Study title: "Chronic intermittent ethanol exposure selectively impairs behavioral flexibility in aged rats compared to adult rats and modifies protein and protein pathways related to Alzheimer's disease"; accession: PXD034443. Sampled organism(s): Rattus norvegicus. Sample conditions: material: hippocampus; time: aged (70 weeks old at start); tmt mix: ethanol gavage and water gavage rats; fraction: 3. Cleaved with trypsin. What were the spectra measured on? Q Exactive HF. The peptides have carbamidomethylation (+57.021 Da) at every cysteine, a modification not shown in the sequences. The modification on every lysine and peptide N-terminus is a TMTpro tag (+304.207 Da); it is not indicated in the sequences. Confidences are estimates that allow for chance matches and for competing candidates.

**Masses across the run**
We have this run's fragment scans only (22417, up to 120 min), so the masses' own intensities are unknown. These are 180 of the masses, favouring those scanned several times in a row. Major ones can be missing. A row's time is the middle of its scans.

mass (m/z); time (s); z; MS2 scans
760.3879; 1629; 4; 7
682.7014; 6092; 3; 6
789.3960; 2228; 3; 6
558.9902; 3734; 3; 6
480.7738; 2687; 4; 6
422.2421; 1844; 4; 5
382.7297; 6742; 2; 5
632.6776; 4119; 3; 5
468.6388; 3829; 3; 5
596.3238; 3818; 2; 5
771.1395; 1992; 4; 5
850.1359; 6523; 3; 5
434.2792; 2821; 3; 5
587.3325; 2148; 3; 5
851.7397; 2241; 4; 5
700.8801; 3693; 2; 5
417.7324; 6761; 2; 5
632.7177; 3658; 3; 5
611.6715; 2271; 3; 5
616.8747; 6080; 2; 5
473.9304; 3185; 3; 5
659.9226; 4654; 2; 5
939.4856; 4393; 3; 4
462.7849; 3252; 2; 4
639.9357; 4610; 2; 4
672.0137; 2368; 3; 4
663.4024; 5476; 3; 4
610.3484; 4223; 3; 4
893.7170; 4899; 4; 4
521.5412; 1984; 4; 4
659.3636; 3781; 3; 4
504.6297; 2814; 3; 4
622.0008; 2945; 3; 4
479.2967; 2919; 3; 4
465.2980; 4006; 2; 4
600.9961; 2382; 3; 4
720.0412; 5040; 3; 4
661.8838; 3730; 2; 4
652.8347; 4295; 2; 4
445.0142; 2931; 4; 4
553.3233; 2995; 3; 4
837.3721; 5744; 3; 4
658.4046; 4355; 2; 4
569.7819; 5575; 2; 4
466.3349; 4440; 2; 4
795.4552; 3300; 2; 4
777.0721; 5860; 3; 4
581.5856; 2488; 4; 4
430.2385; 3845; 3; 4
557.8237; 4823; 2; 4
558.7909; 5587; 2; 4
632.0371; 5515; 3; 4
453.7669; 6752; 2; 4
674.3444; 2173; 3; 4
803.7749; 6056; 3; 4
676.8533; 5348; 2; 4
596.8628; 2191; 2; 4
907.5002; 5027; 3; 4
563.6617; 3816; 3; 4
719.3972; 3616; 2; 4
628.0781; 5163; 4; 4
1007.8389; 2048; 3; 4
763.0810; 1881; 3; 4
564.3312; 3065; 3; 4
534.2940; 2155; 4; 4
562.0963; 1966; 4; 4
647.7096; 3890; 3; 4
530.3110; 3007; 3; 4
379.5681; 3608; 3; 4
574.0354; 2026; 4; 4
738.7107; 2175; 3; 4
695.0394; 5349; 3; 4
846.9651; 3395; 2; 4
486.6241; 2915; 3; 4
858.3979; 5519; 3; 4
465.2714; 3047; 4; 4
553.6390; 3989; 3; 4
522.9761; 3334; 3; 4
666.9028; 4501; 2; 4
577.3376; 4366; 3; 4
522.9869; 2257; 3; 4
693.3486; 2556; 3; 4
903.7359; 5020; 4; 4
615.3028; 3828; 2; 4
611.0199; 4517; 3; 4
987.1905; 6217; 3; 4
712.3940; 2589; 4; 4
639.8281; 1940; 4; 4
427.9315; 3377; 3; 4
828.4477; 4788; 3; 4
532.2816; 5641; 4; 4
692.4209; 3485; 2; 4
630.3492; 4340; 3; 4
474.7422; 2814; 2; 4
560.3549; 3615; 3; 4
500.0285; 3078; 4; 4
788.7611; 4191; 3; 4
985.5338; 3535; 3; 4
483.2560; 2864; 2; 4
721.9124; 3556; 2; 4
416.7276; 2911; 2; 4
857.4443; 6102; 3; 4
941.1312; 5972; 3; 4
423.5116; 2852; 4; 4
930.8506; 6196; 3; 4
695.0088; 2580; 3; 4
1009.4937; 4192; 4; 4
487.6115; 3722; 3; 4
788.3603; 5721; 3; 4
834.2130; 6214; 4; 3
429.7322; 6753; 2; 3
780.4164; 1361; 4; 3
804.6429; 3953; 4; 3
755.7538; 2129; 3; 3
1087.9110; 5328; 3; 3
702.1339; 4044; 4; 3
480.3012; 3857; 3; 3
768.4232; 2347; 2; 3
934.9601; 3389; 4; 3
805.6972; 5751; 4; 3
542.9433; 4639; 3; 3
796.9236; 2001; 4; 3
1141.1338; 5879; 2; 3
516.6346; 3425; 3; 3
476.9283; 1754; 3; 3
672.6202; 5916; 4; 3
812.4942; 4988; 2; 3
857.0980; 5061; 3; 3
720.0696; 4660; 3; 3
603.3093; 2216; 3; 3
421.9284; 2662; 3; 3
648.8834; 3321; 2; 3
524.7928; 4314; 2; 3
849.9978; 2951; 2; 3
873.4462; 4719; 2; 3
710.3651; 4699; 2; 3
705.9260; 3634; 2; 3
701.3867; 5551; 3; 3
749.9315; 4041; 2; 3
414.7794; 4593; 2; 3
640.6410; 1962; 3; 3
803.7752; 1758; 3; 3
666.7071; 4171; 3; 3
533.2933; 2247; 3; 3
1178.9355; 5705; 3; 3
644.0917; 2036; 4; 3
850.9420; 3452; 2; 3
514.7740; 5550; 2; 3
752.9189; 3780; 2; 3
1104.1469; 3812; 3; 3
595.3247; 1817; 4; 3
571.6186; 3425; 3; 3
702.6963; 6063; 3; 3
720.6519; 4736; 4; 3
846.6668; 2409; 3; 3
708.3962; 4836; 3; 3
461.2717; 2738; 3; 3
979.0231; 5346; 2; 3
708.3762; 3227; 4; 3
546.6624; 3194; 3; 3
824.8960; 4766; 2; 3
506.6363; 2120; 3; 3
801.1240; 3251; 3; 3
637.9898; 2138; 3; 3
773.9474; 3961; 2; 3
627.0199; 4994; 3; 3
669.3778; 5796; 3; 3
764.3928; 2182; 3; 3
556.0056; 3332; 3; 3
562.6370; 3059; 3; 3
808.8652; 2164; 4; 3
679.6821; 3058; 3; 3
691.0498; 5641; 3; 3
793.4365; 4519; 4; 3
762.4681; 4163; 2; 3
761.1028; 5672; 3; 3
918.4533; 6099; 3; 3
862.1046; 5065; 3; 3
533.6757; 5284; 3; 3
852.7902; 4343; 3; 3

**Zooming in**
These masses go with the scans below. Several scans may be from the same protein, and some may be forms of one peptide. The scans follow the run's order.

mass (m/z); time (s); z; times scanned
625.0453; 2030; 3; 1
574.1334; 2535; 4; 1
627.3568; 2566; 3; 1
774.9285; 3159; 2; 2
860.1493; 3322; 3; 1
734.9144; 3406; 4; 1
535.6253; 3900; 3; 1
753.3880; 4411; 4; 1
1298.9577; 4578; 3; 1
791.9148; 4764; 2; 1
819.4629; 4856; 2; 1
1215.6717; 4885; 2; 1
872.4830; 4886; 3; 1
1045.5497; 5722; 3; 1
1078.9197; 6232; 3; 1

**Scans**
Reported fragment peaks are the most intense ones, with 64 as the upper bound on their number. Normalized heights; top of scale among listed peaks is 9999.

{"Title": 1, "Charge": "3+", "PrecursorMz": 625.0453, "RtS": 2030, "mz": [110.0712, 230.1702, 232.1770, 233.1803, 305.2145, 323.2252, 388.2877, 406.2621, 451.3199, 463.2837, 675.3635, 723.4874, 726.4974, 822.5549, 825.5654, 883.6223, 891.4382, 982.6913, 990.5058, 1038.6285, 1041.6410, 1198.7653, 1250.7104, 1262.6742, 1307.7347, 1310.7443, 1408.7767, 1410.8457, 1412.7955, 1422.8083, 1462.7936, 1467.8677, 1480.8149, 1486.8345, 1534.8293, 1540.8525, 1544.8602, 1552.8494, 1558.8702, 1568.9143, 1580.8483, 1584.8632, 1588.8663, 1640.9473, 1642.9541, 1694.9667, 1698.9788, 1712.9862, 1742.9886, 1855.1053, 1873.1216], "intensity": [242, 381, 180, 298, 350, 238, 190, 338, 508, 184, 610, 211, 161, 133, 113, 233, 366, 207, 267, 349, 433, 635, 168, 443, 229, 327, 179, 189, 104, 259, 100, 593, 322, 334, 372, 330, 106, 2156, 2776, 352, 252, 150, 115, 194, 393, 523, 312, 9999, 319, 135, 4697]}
Best hit: TGPDSEVKK - 0.90
Matched peaks: 451.32 -> y1; 883.62 -> y2; 982.69 -> y3; 1198.77 -> y5; 1410.85 -> y7; 1467.87 -> y8; 406.26 -> b1; 463.28 -> b2; 675.36 -> b4; 891.44 -> b6; 990.51 -> b7; 1422.81 -> b8; 1873.12 -> prec; 305.21 -> tag ion

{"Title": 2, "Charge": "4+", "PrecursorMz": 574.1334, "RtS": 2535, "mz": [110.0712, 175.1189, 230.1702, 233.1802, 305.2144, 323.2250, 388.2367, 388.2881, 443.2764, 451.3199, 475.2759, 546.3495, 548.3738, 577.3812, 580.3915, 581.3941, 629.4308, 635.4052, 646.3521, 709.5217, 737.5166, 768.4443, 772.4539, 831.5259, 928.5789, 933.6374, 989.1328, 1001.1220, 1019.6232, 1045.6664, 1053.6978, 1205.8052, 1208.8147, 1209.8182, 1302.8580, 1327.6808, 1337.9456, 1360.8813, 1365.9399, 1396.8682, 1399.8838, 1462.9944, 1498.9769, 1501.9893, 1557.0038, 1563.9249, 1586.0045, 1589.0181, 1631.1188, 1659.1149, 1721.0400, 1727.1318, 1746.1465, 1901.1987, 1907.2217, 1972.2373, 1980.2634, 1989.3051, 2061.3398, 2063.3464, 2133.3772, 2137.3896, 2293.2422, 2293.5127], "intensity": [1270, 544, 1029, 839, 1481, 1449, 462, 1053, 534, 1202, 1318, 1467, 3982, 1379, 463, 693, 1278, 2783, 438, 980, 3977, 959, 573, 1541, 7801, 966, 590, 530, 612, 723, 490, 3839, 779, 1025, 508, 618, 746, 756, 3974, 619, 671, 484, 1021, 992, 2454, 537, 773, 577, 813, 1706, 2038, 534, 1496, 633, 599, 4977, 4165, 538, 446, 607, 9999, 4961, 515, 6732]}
Best hit: KPVKPPVSPK - 0.99
Matched peaks: 451.32 -> y1; 548.37 -> y2; 635.41 -> y3; 831.53 -> y5; 928.58 -> y6; 1360.88 -> y7; 1557.00 -> y9; 737.52 -> b1; 933.64 -> b3; 1365.94 -> b4; 1462.99 -> b5; 1659.11 -> b7; 1746.15 -> b8; 709.52 -> a1; 1337.95 -> a4; 1631.12 -> a7; 2293.51 -> prec; 629.43 -> int PVK; 305.21 -> tag ion

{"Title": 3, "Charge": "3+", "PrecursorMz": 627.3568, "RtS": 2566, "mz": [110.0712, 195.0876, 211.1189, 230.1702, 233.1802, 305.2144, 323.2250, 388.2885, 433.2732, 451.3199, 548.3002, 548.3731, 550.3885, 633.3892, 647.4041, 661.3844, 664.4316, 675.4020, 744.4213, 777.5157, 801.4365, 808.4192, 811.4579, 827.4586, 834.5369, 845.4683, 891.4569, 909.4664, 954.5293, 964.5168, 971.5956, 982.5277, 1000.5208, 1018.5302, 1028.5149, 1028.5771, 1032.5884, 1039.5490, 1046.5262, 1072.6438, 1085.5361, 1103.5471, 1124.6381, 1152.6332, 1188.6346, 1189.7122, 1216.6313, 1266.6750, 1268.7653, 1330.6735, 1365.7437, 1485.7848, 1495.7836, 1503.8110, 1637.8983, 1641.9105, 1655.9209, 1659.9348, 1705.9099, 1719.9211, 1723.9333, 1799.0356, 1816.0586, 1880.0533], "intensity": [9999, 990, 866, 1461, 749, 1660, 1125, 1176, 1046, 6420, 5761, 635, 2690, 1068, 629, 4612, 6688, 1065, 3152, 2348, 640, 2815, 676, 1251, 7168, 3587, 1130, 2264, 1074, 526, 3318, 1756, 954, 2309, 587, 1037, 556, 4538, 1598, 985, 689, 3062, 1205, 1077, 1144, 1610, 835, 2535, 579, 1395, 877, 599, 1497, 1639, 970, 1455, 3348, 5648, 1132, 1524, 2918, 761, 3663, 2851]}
Best hit: QDLM(ox)THGINVK - 0.99
Matched peaks: 451.32 -> y1; 550.39 -> y2; 664.43 -> y3; 777.52 -> y4; 834.54 -> y5; 971.60 -> y6; 1072.64 -> y7; 433.27 -> b1; 548.30 -> b2; 661.38 -> b3; 808.42 -> b4; 909.47 -> b5; 1046.53 -> b6; 1103.55 -> b7; 1216.63 -> b8; 1330.67 -> b9; 647.40 -> y3-NH3; 1268.77 -> y9-CH4SO; 744.42 -> b4-CH4SO; 845.47 -> b5-CH4SO; 891.46 -> b5-H2O; 982.53 -> b6-CH4SO; 1028.51 -> b6-H2O; 1039.55 -> b7-CH4SO; 1085.54 -> b7-H2O; 1152.63 -> b8-CH4SO; 1266.68 -> b9-CH4SO; 1365.74 -> b10-CH4SO; 633.39 -> a3; 1018.53 -> a6; 1188.63 -> a8; 1880.05 -> prec; 195.09 -> int HG; 110.07 -> immonium H; 305.21 -> tag ion

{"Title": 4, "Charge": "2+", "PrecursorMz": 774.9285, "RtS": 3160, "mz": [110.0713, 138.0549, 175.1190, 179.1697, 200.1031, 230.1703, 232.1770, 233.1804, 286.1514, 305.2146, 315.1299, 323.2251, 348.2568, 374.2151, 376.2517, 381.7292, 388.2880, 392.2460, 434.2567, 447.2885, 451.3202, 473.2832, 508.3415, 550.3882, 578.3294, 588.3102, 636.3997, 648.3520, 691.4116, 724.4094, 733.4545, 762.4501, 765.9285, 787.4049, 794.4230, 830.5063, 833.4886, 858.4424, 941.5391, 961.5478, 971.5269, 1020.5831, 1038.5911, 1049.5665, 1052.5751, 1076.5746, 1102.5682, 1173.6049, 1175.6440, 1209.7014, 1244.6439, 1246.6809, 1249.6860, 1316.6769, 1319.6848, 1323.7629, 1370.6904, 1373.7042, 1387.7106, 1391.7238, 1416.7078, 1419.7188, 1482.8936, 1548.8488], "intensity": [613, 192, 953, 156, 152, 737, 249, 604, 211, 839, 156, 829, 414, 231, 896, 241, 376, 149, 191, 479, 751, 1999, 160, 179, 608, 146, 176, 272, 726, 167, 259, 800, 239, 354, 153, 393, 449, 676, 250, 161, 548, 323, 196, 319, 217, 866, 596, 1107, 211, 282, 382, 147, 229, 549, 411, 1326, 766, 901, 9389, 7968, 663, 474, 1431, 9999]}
Best hit: AAMLAAQDVAQR - 0.99
Matched peaks: 175.12 -> y1; 374.22 -> y3; 473.28 -> y4; 588.31 -> y5; 787.40 -> y7; 858.44 -> y8; 971.53 -> y9; 1102.57 -> y10; 1173.60 -> y11; 376.25 -> b1; 447.29 -> b2; 578.33 -> b3; 691.41 -> b4; 762.45 -> b5; 833.49 -> b6; 961.55 -> b7; 1076.57 -> b8; 1175.64 -> b9; 1246.68 -> b10; 286.15 -> y2-NH3; 348.26 -> a1; 765.93 -> prec-H2O²⁺; 1548.85 -> prec; 315.13 -> int AQD; 305.21 -> tag ion

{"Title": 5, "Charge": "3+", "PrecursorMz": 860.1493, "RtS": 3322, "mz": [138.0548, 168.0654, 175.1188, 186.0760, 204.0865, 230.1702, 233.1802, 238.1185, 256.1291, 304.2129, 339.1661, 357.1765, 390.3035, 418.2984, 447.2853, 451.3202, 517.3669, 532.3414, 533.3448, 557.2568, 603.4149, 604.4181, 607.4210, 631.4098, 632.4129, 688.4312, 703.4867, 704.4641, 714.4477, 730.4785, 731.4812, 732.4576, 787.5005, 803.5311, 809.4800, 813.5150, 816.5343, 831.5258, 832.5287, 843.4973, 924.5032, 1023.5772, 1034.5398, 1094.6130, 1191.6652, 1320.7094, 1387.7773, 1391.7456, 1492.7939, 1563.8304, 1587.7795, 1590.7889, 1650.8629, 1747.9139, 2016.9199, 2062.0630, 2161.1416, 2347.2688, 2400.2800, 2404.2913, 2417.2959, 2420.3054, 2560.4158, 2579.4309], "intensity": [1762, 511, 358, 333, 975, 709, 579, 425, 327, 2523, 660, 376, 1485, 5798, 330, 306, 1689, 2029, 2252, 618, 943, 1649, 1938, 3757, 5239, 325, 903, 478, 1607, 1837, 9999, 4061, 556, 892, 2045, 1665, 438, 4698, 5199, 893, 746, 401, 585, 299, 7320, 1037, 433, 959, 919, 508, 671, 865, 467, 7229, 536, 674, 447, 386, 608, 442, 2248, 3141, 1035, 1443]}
Best hit: LVNTVPSATAEPAVDSDKR - 0.99
Matched peaks: 175.12 -> y1; 607.42 -> y2; 304.21 -> y2²⁺; 809.48 -> y4; 924.50 -> y5; 1023.58 -> y6; 1094.61 -> y7; 1191.67 -> y8; 1320.71 -> y9; 1391.75 -> y10; 1492.79 -> y11; 1563.83 -> y12; 1650.86 -> y13; 1747.91 -> y14; 2062.06 -> y17; 2161.14 -> y18; 418.30 -> b1; 517.37 -> b2; 631.41 -> b3; 732.46 -> b4; 831.53 -> b5; 1387.78 -> b11; 714.45 -> b4-H2O; 813.52 -> b5-H2O; 390.30 -> a1; 603.41 -> a3; 704.46 -> a4; 803.53 -> a5; 238.12 -> int PSA-H2O; 256.13 -> int PSA; 357.18 -> int PSAT; 557.26 -> int PSATAE

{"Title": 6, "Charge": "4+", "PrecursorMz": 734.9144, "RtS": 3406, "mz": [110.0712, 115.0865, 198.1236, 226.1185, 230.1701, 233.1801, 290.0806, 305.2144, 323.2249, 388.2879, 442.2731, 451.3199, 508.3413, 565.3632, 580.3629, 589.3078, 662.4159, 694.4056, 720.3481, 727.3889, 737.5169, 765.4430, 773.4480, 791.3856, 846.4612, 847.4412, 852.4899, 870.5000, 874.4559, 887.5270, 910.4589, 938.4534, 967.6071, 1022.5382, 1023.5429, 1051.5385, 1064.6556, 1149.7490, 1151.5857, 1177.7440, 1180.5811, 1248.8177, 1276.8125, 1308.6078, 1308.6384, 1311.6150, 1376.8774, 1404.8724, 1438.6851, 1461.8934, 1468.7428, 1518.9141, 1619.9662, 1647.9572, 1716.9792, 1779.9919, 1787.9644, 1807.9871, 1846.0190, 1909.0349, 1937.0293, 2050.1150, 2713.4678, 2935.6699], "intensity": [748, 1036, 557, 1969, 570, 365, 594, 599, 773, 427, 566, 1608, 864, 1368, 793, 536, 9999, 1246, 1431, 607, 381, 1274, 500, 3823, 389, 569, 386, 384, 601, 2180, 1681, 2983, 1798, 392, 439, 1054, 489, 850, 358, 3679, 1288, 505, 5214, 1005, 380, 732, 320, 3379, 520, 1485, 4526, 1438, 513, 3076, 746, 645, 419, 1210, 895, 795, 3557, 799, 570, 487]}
Best hit: KTEPLVQGGECELPQPGGK - 0.99
Matched peaks: 451.32 -> y1; 508.34 -> y2; 565.36 -> y3; 662.42 -> y4; 887.53 -> y6; 737.52 -> b1; 967.61 -> b3; 1064.66 -> b4; 1177.74 -> b5; 1276.81 -> b6; 1404.87 -> b7; 1461.89 -> b8; 1518.91 -> b9; 1647.96 -> b10; 1807.99 -> b11; 1937.03 -> b12; 2050.12 -> b13; 773.45 -> y5-NH3; 870.50 -> y6-NH3; 1149.75 -> a5; 1248.82 -> a6; 1376.88 -> a7; 1619.97 -> a10; 1779.99 -> a11; 1909.03 -> a12; 198.12 -> int PQ-CO; 226.12 -> int PQ; 290.08 -> int EC; 305.21 -> tag ion
Likely co-fragmented peptide: HM(ox)MAFIEQEANEK/3 at m/z 734.71, with 580.36 -> y2; 589.31 -> b2; 694.41 -> y3; 720.35 -> b3; 765.44 -> y4; 791.39 -> b4; 938.45 -> b5; 1022.54 -> y6; 1051.54 -> b6; 1151.59 -> y7; 1180.58 -> b7; 1308.64 -> b8

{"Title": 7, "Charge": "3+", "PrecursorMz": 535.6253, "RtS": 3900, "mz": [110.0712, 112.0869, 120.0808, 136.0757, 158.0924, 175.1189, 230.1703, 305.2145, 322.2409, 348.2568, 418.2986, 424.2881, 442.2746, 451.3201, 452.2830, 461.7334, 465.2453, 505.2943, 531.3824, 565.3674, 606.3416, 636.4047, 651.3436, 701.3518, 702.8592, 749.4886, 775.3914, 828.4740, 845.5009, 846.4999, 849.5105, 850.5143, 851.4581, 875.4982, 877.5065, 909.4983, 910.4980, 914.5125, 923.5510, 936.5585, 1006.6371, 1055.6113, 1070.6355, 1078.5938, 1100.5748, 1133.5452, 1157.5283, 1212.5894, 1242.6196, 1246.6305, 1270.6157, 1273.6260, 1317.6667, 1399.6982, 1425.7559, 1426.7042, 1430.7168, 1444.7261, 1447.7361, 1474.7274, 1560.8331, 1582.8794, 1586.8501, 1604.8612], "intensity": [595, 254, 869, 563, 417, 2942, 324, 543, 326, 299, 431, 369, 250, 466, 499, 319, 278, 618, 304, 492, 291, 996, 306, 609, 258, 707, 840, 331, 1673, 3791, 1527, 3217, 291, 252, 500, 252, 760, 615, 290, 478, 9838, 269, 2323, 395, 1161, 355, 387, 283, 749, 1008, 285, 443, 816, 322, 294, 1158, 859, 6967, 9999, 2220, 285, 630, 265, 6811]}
Best hit: none found

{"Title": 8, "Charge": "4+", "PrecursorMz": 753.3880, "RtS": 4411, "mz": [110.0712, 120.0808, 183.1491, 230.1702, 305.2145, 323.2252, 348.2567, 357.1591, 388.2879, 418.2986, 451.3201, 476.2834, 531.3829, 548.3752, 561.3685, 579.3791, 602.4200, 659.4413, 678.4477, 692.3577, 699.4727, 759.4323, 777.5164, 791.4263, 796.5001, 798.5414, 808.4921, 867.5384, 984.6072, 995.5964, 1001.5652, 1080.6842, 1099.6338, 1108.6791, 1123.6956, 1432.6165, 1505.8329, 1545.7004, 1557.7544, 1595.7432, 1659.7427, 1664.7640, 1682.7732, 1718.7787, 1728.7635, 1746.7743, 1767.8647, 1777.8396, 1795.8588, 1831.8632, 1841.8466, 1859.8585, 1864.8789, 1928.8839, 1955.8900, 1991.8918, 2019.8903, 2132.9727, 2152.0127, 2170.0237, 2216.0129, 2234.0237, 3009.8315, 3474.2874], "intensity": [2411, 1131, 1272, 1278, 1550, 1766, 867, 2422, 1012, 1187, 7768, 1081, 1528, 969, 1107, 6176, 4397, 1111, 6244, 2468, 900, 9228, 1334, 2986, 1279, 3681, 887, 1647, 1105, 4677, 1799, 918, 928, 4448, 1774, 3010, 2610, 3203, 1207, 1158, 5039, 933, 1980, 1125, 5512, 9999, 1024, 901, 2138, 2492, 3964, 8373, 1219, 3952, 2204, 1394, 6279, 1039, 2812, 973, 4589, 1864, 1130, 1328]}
Best hit: M(ox)GFCTDREDINSLCLTVVQK - 0.98
Matched peaks: 451.32 -> y1; 579.38 -> y2; 678.45 -> y3; 777.52 -> y4; 1432.62 -> b9; 1545.70 -> b10; 1659.74 -> b11; 1746.77 -> b12; 1859.86 -> b13; 2019.89 -> b14; 2132.97 -> b15; 2234.02 -> b16; 561.37 -> y2-H2O; 1595.74 -> b11-CH4SO; 1682.77 -> b12-CH4SO; 1728.76 -> b12-H2O; 1795.86 -> b13-CH4SO; 1841.85 -> b13-H2O; 1955.89 -> b14-CH4SO; 2170.02 -> b16-CH4SO; 2216.01 -> b16-H2O; 1718.78 -> a12; 1831.86 -> a13; 1991.89 -> a14; 120.08 -> immonium F; 305.21 -> tag ion

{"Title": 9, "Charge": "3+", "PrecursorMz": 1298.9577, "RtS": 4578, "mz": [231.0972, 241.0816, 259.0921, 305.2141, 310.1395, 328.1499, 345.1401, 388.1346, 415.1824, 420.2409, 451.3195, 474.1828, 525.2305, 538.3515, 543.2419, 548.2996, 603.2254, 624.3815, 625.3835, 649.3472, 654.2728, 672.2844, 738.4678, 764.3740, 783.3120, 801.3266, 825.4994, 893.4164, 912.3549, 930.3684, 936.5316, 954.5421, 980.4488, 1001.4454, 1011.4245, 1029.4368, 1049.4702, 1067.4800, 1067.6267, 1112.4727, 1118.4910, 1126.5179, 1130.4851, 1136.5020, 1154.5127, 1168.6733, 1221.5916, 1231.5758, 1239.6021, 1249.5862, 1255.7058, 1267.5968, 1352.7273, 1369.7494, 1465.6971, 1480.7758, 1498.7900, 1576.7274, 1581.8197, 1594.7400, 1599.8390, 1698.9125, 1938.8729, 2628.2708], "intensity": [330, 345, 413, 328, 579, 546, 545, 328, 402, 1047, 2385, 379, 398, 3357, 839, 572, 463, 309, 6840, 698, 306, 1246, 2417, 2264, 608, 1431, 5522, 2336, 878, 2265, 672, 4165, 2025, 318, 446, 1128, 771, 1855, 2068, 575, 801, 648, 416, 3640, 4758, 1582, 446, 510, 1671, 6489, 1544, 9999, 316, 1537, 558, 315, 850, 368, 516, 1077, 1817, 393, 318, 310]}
Best hit: DQTDESSSLPTESQEEEVTENSTLESLSSK - 0.99
Matched peaks: 451.32 -> y1; 538.35 -> y2; 625.38 -> y3; 738.47 -> y4; 825.50 -> y5; 954.54 -> y6; 1067.63 -> y7; 1168.67 -> y8; 1255.71 -> y9; 1369.75 -> y10; 1498.79 -> y11; 1599.84 -> y12; 1698.91 -> y13; 2628.27 -> y21; 420.24 -> b1; 548.30 -> b2; 649.35 -> b3; 764.37 -> b4; 893.42 -> b5; 980.45 -> b6; 1067.48 -> b7; 1154.51 -> b8; 1267.60 -> b9; 1465.70 -> b11; 1594.74 -> b12; 1938.87 -> b15; 936.53 -> y6-H2O; 1352.73 -> y10-NH3; 1480.78 -> y11-H2O; 1581.82 -> y12-H2O; 1049.47 -> b7-H2O; 1136.50 -> b8-H2O; 1249.59 -> b9-H2O; 1576.73 -> b12-H2O; 1126.52 -> a8; 1239.60 -> a9; 231.10 -> int TE; 241.08 -> int EE-H2O; 259.09 -> int EE; 310.14 -> int PTE-H2O; 328.15 -> int PTE; 345.14 -> int QTD; 388.13 -> int EEE; 415.18 -> int PTES; 474.18 -> int QTDE; 543.24 -> int PTESQ; 672.28 -> int PTESQE; 305.21 -> tag ion

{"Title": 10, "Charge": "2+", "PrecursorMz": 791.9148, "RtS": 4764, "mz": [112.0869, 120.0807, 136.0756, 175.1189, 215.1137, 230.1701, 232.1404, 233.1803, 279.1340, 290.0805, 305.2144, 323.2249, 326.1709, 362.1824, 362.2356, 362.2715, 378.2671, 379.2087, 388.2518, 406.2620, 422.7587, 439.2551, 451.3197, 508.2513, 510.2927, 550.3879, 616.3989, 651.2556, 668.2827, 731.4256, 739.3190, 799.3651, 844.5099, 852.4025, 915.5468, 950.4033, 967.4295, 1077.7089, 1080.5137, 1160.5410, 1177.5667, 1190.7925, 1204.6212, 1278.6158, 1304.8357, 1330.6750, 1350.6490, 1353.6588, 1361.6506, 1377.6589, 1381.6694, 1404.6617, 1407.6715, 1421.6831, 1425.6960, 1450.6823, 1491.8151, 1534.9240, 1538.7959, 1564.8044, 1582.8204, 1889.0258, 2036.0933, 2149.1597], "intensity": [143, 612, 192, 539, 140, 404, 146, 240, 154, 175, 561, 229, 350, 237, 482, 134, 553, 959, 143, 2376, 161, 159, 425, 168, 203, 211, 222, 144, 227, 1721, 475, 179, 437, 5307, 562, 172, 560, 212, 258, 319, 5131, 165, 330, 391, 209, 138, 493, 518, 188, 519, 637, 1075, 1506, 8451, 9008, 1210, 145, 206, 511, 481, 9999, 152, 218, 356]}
Best hit: TPLDLACEFGR - 0.99
Matched peaks: 175.12 -> y1; 232.14 -> y2; 379.21 -> y3; 508.25 -> y4; 668.28 -> y5; 739.32 -> y6; 852.40 -> y7; 967.43 -> y8; 1080.51 -> y9; 1177.57 -> y10; 406.26 -> b1; 616.40 -> b3; 731.43 -> b4; 844.51 -> b5; 915.55 -> b6; 1204.62 -> b8; 215.11 -> y2-NH3; 362.18 -> y3-NH3; 651.26 -> y5-NH3; 950.40 -> y8-NH3; 1160.54 -> y10-NH3; 378.27 -> a1; 1582.82 -> prec; 326.17 -> int PLD; 439.26 -> int PLDL; 510.29 -> int PLDLA; 112.09 -> immonium R-NH3; 120.08 -> immonium F; 305.21 -> tag ion

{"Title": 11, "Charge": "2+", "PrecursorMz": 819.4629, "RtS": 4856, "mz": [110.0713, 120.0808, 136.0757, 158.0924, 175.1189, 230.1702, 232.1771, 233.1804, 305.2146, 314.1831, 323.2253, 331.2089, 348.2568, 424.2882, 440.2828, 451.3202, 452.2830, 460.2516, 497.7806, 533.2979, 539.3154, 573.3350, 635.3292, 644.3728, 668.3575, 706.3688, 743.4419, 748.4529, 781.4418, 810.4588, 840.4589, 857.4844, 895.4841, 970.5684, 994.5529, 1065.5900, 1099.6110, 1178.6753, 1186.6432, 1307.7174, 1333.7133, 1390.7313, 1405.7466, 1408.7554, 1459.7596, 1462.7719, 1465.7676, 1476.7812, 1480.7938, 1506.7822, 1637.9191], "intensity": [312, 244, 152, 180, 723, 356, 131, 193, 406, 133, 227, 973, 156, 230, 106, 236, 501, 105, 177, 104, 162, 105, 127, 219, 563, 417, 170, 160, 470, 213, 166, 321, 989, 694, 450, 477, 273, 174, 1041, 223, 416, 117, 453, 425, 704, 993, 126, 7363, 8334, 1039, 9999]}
Best hit: FSEINVALEGVR - 0.99
Matched peaks: 175.12 -> y1; 331.21 -> y3; 460.25 -> y4; 573.34 -> y5; 644.37 -> y6; 743.44 -> y7; 857.48 -> y8; 970.57 -> y9; 1099.61 -> y10; 1186.64 -> y11; 452.28 -> b1; 539.32 -> b2; 668.36 -> b3; 781.44 -> b4; 895.48 -> b5; 994.55 -> b6; 1065.59 -> b7; 1178.68 -> b8; 1307.72 -> b9; 158.09 -> y1-NH3; 314.18 -> y3-NH3; 840.46 -> y8-NH3; 424.29 -> a1; 810.46 -> prec-H2O²⁺; 1637.92 -> prec; 120.08 -> immonium F; 305.21 -> tag ion

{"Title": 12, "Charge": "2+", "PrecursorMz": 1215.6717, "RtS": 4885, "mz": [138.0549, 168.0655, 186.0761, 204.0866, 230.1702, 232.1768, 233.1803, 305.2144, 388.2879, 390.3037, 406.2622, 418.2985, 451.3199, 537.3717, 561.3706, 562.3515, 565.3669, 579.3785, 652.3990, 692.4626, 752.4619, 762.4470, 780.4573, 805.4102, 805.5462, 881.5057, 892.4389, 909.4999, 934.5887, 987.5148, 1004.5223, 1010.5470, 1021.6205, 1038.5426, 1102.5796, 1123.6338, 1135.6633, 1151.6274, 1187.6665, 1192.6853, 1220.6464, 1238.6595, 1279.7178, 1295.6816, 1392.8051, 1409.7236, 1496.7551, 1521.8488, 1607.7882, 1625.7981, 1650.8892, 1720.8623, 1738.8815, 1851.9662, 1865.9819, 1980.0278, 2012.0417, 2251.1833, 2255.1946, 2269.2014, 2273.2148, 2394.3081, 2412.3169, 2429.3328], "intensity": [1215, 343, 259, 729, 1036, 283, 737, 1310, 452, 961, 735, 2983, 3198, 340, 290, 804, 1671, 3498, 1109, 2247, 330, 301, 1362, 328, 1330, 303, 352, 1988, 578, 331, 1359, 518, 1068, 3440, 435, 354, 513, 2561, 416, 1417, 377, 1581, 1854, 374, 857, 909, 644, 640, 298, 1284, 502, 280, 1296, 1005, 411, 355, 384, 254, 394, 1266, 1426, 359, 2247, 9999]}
Best hit: LFSQEELSGNSELIQK - 0.99
Matched peaks: 451.32 -> y1; 579.38 -> y2; 692.46 -> y3; 805.55 -> y4; 934.59 -> y5; 1021.62 -> y6; 1135.66 -> y7; 1192.69 -> y8; 1279.72 -> y9; 1392.81 -> y10; 1521.85 -> y11; 1650.89 -> y12; 1865.98 -> y14; 418.30 -> b1; 565.37 -> b2; 652.40 -> b3; 780.46 -> b4; 909.50 -> b5; 1038.54 -> b6; 1151.63 -> b7; 1238.66 -> b8; 1295.68 -> b9; 1409.72 -> b10; 1496.76 -> b11; 1625.80 -> b12; 1738.88 -> b13; 1851.97 -> b14; 1980.03 -> b15; 561.37 -> y2-H2O; 562.35 -> y2-NH3; 762.45 -> b4-H2O; 1220.65 -> b8-H2O; 1607.79 -> b12-H2O; 1720.86 -> b13-H2O; 390.30 -> a1; 537.37 -> a2; 752.46 -> a4; 881.51 -> a5; 1010.55 -> a6; 1123.63 -> a7; 305.21 -> tag ion

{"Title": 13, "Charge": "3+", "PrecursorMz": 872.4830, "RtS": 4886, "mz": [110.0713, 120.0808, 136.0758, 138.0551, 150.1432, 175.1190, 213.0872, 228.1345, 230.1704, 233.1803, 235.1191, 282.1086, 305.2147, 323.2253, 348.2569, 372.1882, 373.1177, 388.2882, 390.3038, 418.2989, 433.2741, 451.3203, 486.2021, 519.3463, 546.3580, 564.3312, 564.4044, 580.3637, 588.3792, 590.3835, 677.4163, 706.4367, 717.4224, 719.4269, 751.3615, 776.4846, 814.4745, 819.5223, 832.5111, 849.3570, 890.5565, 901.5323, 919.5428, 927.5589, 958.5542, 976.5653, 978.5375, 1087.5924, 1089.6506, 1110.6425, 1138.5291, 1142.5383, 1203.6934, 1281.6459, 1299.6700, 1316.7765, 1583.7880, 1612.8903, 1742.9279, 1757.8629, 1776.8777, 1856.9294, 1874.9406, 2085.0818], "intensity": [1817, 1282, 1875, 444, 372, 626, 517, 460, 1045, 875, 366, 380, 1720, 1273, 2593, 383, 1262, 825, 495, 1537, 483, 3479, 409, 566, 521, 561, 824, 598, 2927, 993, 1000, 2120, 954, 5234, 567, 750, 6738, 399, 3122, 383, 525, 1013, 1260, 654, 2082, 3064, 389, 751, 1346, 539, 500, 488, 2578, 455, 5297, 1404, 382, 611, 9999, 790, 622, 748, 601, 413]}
Best hit: ITAEISGLNIPDCLPEHK - 0.99
Matched peaks: 451.32 -> y1; 588.38 -> y2; 717.42 -> y3; 814.47 -> y4; 927.56 -> y5; 1087.59 -> y6; 1299.67 -> y8; 418.30 -> b1; 519.35 -> b2; 590.38 -> b3; 719.43 -> b4; 832.51 -> b5; 919.54 -> b6; 976.57 -> b7; 1089.65 -> b8; 1203.69 -> b9; 1316.78 -> b10; 901.53 -> b6-H2O; 958.55 -> b7-H2O; 390.30 -> a1; 213.09 -> int PD; 228.13 -> int LN; 372.19 -> int SGLN; 373.12 -> int PDC; 486.20 -> int IPDC; 110.07 -> immonium H; 305.21 -> tag ion

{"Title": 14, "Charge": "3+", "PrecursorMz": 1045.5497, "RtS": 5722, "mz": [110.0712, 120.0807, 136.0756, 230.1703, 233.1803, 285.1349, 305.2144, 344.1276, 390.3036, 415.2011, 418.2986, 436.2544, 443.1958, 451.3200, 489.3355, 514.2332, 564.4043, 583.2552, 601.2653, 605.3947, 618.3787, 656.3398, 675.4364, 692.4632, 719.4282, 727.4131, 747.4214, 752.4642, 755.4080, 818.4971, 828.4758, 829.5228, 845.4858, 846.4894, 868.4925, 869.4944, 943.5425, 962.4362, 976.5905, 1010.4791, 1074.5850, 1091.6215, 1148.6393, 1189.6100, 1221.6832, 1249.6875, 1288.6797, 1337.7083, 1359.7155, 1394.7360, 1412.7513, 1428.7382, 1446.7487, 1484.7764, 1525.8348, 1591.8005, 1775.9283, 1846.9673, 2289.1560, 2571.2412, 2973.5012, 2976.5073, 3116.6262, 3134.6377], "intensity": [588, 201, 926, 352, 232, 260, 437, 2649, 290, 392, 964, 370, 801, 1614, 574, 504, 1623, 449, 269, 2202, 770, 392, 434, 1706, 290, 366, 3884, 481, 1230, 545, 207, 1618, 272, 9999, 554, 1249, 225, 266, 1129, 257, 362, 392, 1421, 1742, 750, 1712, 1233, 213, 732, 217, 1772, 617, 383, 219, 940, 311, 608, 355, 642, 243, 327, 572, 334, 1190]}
Best hit: LAEEVPMDVASYLYTGDFHQLK - 0.99
Matched peaks: 451.32 -> y1; 564.40 -> y2; 692.46 -> y3; 829.52 -> y4; 976.59 -> y5; 1091.62 -> y6; 1148.64 -> y7; 1249.69 -> y8; 1412.75 -> y9; 1525.83 -> y10; 1775.93 -> y12; 1846.97 -> y13; 2289.16 -> y17; 418.30 -> b1; 489.34 -> b2; 618.38 -> b3; 747.42 -> b4; 846.49 -> b5; 943.54 -> b6; 1074.59 -> b7; 1189.61 -> b8; 1288.68 -> b9; 1359.72 -> b10; 1446.75 -> b11; 2571.24 -> b20; 675.44 -> y3-NH3; 1394.74 -> y9-H2O; 828.48 -> b5-H2O; 1428.74 -> b11-H2O; 1591.80 -> b12-H2O; 390.30 -> a1; 719.43 -> a4; 818.50 -> a5; 3134.64 -> prec; 285.13 -> int FH; 344.13 -> int PMD; 443.20 -> int VPMD; 514.23 -> int PMDVA; 601.27 -> int PMDVAS; 110.07 -> immonium H; 120.08 -> immonium F; 136.08 -> immonium Y; 305.21 -> tag ion

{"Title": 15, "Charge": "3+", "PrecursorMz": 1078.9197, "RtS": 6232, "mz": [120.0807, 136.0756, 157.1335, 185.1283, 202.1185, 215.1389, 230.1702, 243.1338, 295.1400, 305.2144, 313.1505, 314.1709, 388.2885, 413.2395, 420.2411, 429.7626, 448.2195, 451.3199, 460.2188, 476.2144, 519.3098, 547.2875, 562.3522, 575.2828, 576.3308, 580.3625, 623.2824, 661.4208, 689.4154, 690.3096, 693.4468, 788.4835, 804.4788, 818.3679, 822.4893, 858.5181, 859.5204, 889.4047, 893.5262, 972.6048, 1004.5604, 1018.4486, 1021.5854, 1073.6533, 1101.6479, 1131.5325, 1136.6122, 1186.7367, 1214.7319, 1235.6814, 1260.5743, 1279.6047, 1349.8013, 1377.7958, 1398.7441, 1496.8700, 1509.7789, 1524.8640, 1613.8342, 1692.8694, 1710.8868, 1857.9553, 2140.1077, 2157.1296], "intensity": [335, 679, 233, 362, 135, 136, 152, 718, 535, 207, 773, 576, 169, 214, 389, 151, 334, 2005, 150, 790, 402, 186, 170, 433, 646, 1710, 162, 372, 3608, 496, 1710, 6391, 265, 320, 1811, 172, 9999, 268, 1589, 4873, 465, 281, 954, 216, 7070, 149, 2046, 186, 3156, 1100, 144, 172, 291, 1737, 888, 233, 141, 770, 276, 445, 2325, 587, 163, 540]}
Best hit: DVGIVALEIYFPSQYVDQAELEK - 0.99
Matched peaks: 451.32 -> y1; 580.36 -> y2; 693.45 -> y3; 822.49 -> y4; 893.53 -> y5; 1021.59 -> y6; 1136.61 -> y7; 1235.68 -> y8; 1398.74 -> y9; 1613.83 -> y11; 1710.89 -> y12; 1857.96 -> y13; 420.24 -> b1; 519.31 -> b2; 576.33 -> b3; 689.42 -> b4; 788.48 -> b5; 859.52 -> b6; 972.60 -> b7; 1101.65 -> b8; 1214.73 -> b9; 1377.80 -> b10; 1524.86 -> b11; 562.35 -> y2-H2O; 804.48 -> y4-H2O; 1004.56 -> y6-NH3; 1509.78 -> y10-NH3; 1692.87 -> y12-H2O; 661.42 -> a4; 1073.65 -> a8; 1186.74 -> a9; 1349.80 -> a10; 1496.87 -> a11; 157.13 -> int AL-CO; 185.13 -> int AL; 215.14 -> int LE-CO; 243.13 -> int LE; 295.14 -> int PSQ-H2O; 313.15 -> int PSQ; 314.17 -> int ALE; 413.24 -> int VALE; 460.22 -> int FPSQ; 476.21 -> int PSQY; 575.28 -> int PSQYV; 690.31 -> int PSQYVD; 120.08 -> immonium F; 136.08 -> immonium Y; 305.21 -> tag ion

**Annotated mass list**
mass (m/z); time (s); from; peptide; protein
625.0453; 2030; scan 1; TGPDSEVKK; Epb41l1
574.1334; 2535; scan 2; KPVKPPVSPK; Caskin1
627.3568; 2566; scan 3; QDLM(ox)THGINVK; Cars2
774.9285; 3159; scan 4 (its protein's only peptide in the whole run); AAMLAAQDVAQR; Rps14 (rests on one peptide)
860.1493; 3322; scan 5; LVNTVPSATAEPAVDSDKR; a variant or close relative of Cars2
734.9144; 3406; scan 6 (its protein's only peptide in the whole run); KTEPLVQGGECELPQPGGK; Erich5 (rests on one peptide)
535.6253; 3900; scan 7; no label; -
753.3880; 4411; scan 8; M(ox)GFCTDREDINSLCLTVVQK; Hmgcs1
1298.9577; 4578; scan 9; DQTDESSSLPTESQEEEVTENSTLESLSSK; Gpr158
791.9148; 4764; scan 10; TPLDLACEFGR; Caskin1
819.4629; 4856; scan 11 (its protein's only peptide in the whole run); FSEINVALEGVR; Efhd1 (rests on one peptide)
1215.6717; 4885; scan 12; LFSQEELSGNSELIQK; Ndrg2
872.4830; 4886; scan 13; ITAEISGLNIPDCLPEHK; Caskin1
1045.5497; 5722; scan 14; LAEEVPMDVASYLYTGDFHQLK; Gpr158
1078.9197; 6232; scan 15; DVGIVALEIYFPSQYVDQAELEK; Hmgcs1

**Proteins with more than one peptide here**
- Scans 2, 10 and 13: 3 peptides of Caskin-1 (Caskin1, Q8VHK2). These scans cover residues 150-160, 527-544 and 1221-1230 of its 1430 residues.
- Scans 3 and 5: 2 peptides of cysteine--tRNA ligase (Cars2, A0A8I5ZXZ9) or of its close relatives.
- Scans 8 and 15: 2 peptides of Hydroxymethylglutaryl-CoA synthase, cytoplasmic (Hmgcs1, P17425). These scans cover residues 16-38 and 56-75 of its 520 residues.
- Scans 9 and 14: 2 peptides of Metabotropic glycine receptor (Gpr158, D4A6L0). These scans cover residues 74-95 and 826-855 of its 1202 residues.